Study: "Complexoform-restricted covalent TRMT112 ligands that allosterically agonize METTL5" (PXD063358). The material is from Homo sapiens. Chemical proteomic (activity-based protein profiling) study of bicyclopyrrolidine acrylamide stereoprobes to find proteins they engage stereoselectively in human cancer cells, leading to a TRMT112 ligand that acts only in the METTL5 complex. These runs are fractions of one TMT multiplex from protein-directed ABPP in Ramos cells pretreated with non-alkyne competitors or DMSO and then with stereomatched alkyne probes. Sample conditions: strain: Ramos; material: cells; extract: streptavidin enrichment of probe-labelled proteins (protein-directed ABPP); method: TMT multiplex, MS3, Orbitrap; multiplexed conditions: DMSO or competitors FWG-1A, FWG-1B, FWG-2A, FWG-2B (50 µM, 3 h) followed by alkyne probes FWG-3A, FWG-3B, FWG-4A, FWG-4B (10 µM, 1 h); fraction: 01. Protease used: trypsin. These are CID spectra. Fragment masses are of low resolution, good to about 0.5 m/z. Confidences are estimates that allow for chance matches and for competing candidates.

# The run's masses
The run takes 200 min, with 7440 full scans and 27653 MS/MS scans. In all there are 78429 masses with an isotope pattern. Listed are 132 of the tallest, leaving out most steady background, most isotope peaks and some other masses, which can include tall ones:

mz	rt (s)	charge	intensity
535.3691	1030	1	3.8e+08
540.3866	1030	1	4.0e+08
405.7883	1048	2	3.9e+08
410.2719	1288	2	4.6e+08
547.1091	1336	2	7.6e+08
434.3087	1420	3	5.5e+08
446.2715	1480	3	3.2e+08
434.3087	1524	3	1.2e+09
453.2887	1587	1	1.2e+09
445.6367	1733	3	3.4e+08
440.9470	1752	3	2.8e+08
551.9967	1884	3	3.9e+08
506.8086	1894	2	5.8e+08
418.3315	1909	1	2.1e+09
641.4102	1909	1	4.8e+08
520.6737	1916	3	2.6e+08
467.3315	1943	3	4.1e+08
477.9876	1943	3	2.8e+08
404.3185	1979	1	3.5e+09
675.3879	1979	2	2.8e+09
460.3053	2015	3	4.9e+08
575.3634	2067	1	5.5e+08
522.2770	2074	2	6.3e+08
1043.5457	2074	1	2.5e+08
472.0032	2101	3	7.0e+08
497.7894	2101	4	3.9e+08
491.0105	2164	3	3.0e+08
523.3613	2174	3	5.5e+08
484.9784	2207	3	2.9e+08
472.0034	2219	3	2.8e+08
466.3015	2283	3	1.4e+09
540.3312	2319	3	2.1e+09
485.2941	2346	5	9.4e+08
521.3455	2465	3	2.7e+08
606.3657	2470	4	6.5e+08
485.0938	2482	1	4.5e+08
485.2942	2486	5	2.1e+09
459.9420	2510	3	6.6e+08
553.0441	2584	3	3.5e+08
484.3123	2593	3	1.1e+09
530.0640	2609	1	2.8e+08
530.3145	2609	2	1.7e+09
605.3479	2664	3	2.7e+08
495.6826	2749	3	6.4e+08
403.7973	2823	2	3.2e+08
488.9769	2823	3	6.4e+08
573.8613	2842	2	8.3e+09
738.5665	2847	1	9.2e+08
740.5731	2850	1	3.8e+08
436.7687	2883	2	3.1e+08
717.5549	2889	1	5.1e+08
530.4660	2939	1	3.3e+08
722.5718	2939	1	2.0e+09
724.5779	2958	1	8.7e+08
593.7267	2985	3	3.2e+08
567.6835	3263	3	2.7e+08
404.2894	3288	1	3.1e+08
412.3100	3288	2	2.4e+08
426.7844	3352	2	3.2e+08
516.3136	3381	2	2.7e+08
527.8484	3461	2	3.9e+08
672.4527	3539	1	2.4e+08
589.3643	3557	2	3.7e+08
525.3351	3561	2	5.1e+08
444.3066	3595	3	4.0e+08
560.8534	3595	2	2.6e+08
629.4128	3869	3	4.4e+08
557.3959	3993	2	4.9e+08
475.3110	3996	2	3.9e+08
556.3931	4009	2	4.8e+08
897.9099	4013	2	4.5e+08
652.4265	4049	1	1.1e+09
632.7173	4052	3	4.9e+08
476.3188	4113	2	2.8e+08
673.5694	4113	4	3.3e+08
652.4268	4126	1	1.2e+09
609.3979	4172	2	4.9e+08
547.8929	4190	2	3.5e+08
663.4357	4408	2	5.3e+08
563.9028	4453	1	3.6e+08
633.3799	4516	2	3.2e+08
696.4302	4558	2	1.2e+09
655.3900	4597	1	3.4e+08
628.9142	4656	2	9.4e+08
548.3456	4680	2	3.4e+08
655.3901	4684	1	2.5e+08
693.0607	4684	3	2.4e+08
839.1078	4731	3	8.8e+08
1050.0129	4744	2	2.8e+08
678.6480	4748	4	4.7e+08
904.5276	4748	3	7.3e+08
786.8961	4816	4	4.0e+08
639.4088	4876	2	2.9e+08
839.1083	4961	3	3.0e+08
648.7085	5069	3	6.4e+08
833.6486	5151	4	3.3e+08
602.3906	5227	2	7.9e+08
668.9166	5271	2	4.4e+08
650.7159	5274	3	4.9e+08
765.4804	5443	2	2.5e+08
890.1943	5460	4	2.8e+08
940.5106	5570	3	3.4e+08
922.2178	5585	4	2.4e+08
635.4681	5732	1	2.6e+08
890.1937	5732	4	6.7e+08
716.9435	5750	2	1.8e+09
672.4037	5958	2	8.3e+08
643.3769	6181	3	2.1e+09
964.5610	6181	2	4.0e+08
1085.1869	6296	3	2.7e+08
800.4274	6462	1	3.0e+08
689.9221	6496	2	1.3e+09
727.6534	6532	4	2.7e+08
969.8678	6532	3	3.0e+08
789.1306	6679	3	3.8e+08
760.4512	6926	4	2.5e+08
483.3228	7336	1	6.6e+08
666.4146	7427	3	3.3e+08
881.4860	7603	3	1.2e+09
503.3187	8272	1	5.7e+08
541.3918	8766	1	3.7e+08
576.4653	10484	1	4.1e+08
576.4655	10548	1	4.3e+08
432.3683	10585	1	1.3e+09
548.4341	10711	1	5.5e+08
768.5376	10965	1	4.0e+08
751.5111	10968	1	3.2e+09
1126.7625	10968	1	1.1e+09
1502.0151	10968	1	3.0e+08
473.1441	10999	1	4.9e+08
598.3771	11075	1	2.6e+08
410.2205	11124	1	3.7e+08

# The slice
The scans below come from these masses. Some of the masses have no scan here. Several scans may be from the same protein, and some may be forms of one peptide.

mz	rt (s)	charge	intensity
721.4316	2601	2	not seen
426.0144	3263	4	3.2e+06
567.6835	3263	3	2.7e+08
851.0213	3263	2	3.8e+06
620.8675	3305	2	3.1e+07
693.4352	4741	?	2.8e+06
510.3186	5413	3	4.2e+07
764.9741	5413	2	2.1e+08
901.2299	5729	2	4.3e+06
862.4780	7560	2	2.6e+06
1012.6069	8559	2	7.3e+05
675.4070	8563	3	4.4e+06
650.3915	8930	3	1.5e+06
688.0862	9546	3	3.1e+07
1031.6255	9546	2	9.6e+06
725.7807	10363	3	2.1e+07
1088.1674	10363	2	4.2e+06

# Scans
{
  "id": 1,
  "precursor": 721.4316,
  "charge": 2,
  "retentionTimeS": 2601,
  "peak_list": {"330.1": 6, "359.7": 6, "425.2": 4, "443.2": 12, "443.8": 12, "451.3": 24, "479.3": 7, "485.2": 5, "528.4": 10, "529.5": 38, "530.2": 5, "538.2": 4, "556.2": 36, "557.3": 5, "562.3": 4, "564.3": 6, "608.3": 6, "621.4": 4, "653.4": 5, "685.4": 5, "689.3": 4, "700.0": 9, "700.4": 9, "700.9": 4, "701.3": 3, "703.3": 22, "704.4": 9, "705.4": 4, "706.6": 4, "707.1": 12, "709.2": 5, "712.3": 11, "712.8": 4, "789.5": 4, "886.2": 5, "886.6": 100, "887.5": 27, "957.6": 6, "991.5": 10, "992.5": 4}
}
Likeliest peptide: IIEEAPAPGIK[TMTpro]
How sure: 99%
Other candidates: nothing close
Source protein: Methylcrotonoyl-CoA carboxylase subunit alpha, mitochondrial (MCCC1, Q96RQ3)
Peak identities:
ion	m/z
y1	451.3
y2	564.3
y3	621.4
y5	789.5
y6	886.6
y6^2+	443.8
y7	957.6
y7^2+	479.3
y9^2+	608.3
b4	485.2
b5	556.2
b6	653.4
b10	991.5
y4-H2O	700.4
b5-H2O	538.2
a5	528.4
precursor-H2O^2+	712.3
b5 isotope	557.3
y6 isotope	887.5
b10 isotope	992.5

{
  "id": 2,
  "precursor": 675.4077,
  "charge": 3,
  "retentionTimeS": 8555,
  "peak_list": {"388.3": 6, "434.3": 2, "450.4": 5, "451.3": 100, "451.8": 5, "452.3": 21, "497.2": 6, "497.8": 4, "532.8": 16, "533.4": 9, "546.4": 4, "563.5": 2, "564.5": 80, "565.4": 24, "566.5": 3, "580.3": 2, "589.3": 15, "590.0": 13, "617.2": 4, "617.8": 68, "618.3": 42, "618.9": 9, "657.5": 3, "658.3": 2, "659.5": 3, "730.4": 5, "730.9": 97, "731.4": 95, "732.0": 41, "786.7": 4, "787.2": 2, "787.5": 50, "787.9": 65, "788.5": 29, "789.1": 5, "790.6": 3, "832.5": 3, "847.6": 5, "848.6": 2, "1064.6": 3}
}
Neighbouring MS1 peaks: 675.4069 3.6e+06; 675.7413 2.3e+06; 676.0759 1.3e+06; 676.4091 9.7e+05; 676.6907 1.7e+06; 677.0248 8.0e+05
Likeliest peptide: [TMTpro]-ESLC[Carbamidomethyl]QAALGLILK[TMTpro]
How sure: 99%
Other candidates: nothing close
Source protein: Methylcrotonoyl-CoA carboxylase subunit alpha, mitochondrial (MCCC1, Q96RQ3)
Peak identities:
ion	m/z
y1	451.3
y2	564.5
y4	790.6
y5	847.6
b6^2+	497.2
b7	1064.6
b7^2+	532.8
b8^2+	589.3
b9^2+	617.8
b11^2+	730.9
b12^2+	787.9
y2-H2O	546.4
y3-H2O	659.5
y2 isotope	565.4
y5 isotope	848.6

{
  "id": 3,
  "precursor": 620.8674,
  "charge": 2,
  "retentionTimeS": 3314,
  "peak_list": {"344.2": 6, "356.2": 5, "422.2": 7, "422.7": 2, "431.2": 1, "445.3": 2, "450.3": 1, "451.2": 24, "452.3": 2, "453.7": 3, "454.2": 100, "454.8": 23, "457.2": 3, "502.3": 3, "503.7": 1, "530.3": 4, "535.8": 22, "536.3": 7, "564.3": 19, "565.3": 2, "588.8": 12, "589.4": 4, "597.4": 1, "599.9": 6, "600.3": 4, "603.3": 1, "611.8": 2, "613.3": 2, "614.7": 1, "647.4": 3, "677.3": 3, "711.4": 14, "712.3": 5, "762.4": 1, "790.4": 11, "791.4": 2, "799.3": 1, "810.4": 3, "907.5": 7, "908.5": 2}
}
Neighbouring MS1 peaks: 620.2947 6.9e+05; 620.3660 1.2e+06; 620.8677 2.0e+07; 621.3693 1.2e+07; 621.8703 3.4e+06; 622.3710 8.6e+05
Likeliest peptide: IGYPVM[Oxidation]IK[TMTpro]
How sure: 99%
Other candidates: nothing close
Source protein: Methylcrotonoyl-CoA carboxylase subunit alpha, mitochondrial (MCCC1, Q96RQ3) (or a close relative)
Peak identities:
ion	m/z
y1	451.2
y2	564.3
y3	711.4
y4	810.4
y5	907.5
y5^2+	454.2
y6^2+	535.8
b4	431.2
b5	530.3
b6	677.3
b7	790.4
a5	502.3
precursor-H2O^2+	611.8
y1 isotope	452.3
y2 isotope	565.3
y3 isotope	712.3
b7 isotope	791.4
y5 isotope	908.5

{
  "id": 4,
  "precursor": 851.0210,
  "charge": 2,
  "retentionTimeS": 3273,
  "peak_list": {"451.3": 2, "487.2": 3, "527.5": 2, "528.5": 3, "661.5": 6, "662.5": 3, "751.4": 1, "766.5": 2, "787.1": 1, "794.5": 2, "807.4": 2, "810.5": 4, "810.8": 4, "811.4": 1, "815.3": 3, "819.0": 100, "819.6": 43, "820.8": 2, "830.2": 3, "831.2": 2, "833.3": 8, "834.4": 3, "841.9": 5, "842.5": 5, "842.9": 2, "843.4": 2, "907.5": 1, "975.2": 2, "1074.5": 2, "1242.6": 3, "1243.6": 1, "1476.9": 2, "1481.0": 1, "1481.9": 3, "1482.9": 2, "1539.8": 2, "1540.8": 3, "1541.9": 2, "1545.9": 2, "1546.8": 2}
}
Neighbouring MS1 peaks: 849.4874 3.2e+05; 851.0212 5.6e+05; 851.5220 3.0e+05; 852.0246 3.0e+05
Likeliest peptide: [TMTpro]-RIGYPVM[Oxidation]IK[TMTpro]
How sure: 90%
Other candidates: nothing close
Source protein: Methylcrotonoyl-CoA carboxylase subunit alpha, mitochondrial (MCCC1, Q96RQ3)
Peak identities:
ion	m/z
y1	451.3
y4	810.5
b4	794.5
precursor-H2O^2+	841.9

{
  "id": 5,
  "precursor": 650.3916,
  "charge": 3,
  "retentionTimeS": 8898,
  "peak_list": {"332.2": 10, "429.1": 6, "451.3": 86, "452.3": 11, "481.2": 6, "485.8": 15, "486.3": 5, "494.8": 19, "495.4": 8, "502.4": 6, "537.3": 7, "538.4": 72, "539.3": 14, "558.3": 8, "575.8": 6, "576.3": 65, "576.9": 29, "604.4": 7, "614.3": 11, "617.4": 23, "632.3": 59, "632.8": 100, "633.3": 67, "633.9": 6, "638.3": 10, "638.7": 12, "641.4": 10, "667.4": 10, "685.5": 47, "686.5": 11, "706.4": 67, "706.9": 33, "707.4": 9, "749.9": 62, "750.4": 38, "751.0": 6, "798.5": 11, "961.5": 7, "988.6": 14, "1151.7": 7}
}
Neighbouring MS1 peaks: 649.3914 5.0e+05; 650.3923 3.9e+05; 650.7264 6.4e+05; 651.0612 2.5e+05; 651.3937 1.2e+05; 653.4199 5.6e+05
Likeliest peptide: [TMTpro]-ILENTIYLFSK[TMTpro]
How sure: 99%
Other candidates: nothing close
Source protein: Methylcrotonoyl-CoA carboxylase subunit alpha, mitochondrial (MCCC1, Q96RQ3)
Peak identities:
ion	m/z
y1	451.3
y2	538.4
y3	685.5
y4	798.5
y5	961.5
y5^2+	481.2
b6	988.6
b6^2+	494.8
b7	1151.7
b7^2+	576.3
b8^2+	632.8
b9^2+	706.4
b10^2+	749.9
y3-H2O	667.4
b5-H2O^2+	429.1
b6-H2O^2+	485.8
a3	632.3
y1 isotope	452.3
y2 isotope	539.3
y3 isotope	686.5

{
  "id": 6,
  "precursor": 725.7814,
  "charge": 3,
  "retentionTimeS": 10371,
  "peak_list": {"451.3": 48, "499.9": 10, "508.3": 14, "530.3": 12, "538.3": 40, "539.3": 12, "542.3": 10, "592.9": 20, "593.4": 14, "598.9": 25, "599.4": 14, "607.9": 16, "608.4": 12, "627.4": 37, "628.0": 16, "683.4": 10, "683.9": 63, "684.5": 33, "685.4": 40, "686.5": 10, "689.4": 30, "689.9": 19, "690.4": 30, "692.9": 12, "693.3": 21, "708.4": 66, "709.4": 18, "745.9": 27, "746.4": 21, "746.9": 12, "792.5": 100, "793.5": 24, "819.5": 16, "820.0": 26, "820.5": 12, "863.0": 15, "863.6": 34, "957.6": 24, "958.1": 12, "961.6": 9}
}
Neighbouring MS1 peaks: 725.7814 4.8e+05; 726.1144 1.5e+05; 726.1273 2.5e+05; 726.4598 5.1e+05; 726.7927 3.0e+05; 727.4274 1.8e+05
Against scan 5, the neutral mass is about 226.17 Da heavier. The peaks in common include scan 5's y1, y2, y3 and y5. Moved by the same mass, divided by the ion's charge: scan 5's b6^2+ to 607.9 (b8^2+ here), b7^2+ to 689.4 (b9^2+ here), b8^2+ to 745.9 (b10^2+ here), b9^2+ to 819.5 (b11^2+ here), b10^2+ to 863.0 (b12^2+ here).
Likeliest peptide: [TMTpro]-LIILENTIYLFSK[TMTpro]
How sure: 90%
Other candidates: nothing close
Source protein: Methylcrotonoyl-CoA carboxylase subunit alpha, mitochondrial (MCCC1, Q96RQ3)
Peak identities:
ion	m/z
y1	451.3
y2	538.3
y3	685.4
y5	961.6
b8^2+	607.9
b9^2+	689.4
b10^2+	745.9
b11^2+	819.5
b12^2+	863.0
y2 isotope	539.3
y3 isotope	686.5

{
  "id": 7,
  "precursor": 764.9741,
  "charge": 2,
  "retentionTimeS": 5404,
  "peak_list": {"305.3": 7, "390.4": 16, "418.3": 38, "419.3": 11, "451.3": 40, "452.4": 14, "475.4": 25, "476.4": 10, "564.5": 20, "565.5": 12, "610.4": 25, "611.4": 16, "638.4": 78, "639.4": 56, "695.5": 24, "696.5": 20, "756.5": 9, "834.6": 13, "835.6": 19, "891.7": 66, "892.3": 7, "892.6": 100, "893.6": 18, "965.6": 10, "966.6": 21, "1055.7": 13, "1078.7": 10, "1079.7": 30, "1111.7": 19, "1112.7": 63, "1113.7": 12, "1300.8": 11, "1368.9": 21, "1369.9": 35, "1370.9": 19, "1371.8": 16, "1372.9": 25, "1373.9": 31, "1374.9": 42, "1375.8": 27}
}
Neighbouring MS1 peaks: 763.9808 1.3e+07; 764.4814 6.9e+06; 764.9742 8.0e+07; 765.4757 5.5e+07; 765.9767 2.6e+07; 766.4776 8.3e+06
Relative to scan 3, this peptide measures about 288.21 Da heavier. Shared peaks include scan 3's y1 and y2. Moved by the same mass: scan 3's b6 to 965.6, b7 to 1078.7.
Likeliest peptide: [TMTpro]-IGYPVMIK[TMTpro]
How sure: 99%
Other candidates: nothing close
Source protein: Methylcrotonoyl-CoA carboxylase subunit alpha, mitochondrial (MCCC1, Q96RQ3) (or a close relative)
Peak identities:
ion	m/z
y1	451.3
y2	564.5
y3	695.5
y5	891.7
y7	1111.7
b1	418.3
b2	475.4
b3	638.4
b5	834.6
b6	965.6
b7	1078.7
a1	390.4
a3	610.4
b1 isotope	419.3
y1 isotope	452.4
b2 isotope	476.4

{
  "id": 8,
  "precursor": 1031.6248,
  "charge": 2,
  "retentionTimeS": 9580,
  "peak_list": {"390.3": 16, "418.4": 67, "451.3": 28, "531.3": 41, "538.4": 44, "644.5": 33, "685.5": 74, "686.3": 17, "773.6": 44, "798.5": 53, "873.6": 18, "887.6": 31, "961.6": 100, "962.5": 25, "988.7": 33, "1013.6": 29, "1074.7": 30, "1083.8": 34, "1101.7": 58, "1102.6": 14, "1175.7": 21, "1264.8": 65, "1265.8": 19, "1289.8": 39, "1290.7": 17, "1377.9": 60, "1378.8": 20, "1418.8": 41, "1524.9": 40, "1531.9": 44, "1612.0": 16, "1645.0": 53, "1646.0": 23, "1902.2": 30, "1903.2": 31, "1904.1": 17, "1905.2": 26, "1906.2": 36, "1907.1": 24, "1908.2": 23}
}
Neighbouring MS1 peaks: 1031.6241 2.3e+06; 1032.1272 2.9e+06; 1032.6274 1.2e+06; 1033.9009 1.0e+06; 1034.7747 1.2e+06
Compared with scan 5, the neutral mass is about 113.08 Da heavier. The peaks in common include scan 5's y1, y2, y3, y4 and y5. Moved by the same mass: that scan's b6 to 1101.7 (b7 here), b7 to 1264.8 (b8 here).
Likeliest peptide: [TMTpro]-IILENTIYLFSK[TMTpro]
How sure: 99%
Other candidates: nothing close
Source protein: Methylcrotonoyl-CoA carboxylase subunit alpha, mitochondrial (MCCC1, Q96RQ3)
Peak identities:
ion	m/z
y1	451.3
y2	538.4
y3	685.5
y4	798.5
y5	961.6
y6	1074.7
y7	1175.7
y8	1289.8
y9	1418.8
y10	1531.9
y11	1645.0
b1	418.4
b2	531.3
b3	644.5
b4	773.6
b5	887.6
b6	988.7
b7	1101.7
b8	1264.8
b9	1377.9
b10	1524.9
b11	1612.0
b7-H2O	1083.8
a1	390.3
y3 isotope	686.3
y5 isotope	962.5
b7 isotope	1102.6
b8 isotope	1265.8
y8 isotope	1290.7
b9 isotope	1378.8
y11 isotope	1646.0

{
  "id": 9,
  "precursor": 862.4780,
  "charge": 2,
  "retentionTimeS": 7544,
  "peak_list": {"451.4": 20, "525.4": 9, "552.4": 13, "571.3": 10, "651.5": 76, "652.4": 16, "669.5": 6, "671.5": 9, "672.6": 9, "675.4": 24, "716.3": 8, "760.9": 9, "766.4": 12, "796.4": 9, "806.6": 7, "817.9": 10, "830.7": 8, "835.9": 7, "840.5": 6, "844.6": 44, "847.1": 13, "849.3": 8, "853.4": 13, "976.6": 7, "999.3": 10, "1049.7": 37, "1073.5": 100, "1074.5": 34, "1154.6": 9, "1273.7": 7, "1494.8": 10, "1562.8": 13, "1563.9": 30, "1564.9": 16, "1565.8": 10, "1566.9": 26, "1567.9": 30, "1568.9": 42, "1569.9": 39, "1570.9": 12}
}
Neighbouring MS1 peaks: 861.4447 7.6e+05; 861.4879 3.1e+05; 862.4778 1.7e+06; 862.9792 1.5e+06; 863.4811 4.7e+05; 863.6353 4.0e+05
Likeliest peptide: no peptide assigned

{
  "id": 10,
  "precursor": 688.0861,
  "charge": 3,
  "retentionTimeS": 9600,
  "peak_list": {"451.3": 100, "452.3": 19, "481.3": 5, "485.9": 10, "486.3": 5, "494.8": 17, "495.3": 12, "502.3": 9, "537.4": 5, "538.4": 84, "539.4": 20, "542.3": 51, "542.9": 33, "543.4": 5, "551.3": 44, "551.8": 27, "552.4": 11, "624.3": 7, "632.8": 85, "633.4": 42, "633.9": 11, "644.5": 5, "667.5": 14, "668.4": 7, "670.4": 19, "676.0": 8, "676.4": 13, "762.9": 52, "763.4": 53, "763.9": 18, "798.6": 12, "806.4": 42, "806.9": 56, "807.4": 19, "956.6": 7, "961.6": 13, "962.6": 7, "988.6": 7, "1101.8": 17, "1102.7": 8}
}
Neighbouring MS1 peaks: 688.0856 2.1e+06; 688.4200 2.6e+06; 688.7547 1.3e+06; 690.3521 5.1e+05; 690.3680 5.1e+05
Same neutral mass as scan 8, in a different charge state and at about the same time. The peaks in common include that scan's b3, b6, b7, y1, y2, y4 and y5.
Likeliest peptide: [TMTpro]-IILENTIYLFSK[TMTpro]
How sure: 99%
Other candidates: nothing close
Source protein: Methylcrotonoyl-CoA carboxylase subunit alpha, mitochondrial (MCCC1, Q96RQ3)
Peak identities:
ion	m/z
y1	451.3
y2	538.4
y4	798.6
y5	961.6
y5^2+	481.3
b3	644.5
b6	988.6
b6^2+	494.8
b7	1101.8
b7^2+	551.3
b8^2+	632.8
b10^2+	763.4
b11^2+	806.9
y3-H2O	667.5
b6-H2O^2+	485.9
b7-H2O^2+	542.3
y1 isotope	452.3
y2 isotope	539.4
y5 isotope	962.6
b7 isotope	1102.7

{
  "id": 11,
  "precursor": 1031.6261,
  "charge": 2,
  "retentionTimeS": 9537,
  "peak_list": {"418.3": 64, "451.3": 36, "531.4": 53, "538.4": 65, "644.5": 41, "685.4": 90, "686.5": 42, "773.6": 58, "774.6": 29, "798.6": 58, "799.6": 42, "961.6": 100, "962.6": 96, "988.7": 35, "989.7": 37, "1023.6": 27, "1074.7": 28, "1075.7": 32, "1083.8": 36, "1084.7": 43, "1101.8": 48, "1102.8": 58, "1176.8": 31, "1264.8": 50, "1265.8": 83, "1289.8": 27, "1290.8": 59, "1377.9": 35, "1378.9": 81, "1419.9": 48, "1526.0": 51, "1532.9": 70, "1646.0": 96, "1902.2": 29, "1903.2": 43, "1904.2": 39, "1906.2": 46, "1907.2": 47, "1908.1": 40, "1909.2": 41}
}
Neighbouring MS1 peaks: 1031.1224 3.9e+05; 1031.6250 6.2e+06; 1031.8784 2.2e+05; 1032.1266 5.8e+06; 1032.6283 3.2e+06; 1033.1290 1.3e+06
The same neutral mass as scan 10, at another charge. The peaks in common include that scan's b3, b6, b7, y1, y2, y4 and y5.
Likeliest peptide: [TMTpro]-IILENTIYLFSK[TMTpro]
How sure: 99%
Other candidates: nothing close
Source protein: Methylcrotonoyl-CoA carboxylase subunit alpha, mitochondrial (MCCC1, Q96RQ3)
Peak identities:
ion	m/z
y1	451.3
y2	538.4
y3	685.4
y4	798.6
y5	961.6
y6	1074.7
y8	1289.8
b1	418.3
b2	531.4
b3	644.5
b4	773.6
b6	988.7
b7	1101.8
b8	1264.8
b9	1377.9
b7-NH3	1084.7
y3 isotope	686.5
b4 isotope	774.6

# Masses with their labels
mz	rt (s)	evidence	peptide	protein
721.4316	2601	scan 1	IIEEAPAPGIK[TMTpro]	MCCC1
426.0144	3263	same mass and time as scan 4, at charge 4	[TMTpro]-RIGYPVM[Oxidation]IK[TMTpro]	MCCC1
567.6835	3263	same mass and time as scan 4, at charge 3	[TMTpro]-RIGYPVM[Oxidation]IK[TMTpro]	MCCC1
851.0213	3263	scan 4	[TMTpro]-RIGYPVM[Oxidation]IK[TMTpro]	MCCC1
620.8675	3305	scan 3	IGYPVM[Oxidation]IK[TMTpro]	MCCC1 (or a close relative)
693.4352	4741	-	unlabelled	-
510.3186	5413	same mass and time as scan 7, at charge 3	[TMTpro]-IGYPVMIK[TMTpro]	MCCC1 (or a close relative)
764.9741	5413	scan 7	[TMTpro]-IGYPVMIK[TMTpro]	MCCC1 (or a close relative)
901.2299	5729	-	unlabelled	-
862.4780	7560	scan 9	unlabelled	-
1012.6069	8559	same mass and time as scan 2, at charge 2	[TMTpro]-ESLC[Carbamidomethyl]QAALGLILK[TMTpro]	MCCC1
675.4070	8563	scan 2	[TMTpro]-ESLC[Carbamidomethyl]QAALGLILK[TMTpro]	MCCC1
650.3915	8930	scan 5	[TMTpro]-ILENTIYLFSK[TMTpro]	MCCC1
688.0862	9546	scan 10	[TMTpro]-IILENTIYLFSK[TMTpro]	MCCC1
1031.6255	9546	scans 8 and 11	[TMTpro]-IILENTIYLFSK[TMTpro]	MCCC1
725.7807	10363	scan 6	[TMTpro]-LIILENTIYLFSK[TMTpro]	MCCC1
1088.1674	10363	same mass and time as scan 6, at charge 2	[TMTpro]-LIILENTIYLFSK[TMTpro]	MCCC1

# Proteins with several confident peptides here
- Scans 1, 2, 3, 4, 5, 6, 7, 8, 10 and 11: 7 peptides of Methylcrotonoyl-CoA carboxylase subunit alpha, mitochondrial (MCCC1, Q96RQ3). These scans cover residues 197-205, 285-295, 506-518 and 611-623 of its 725 residues. 1 of the peptides could also come from a close relative.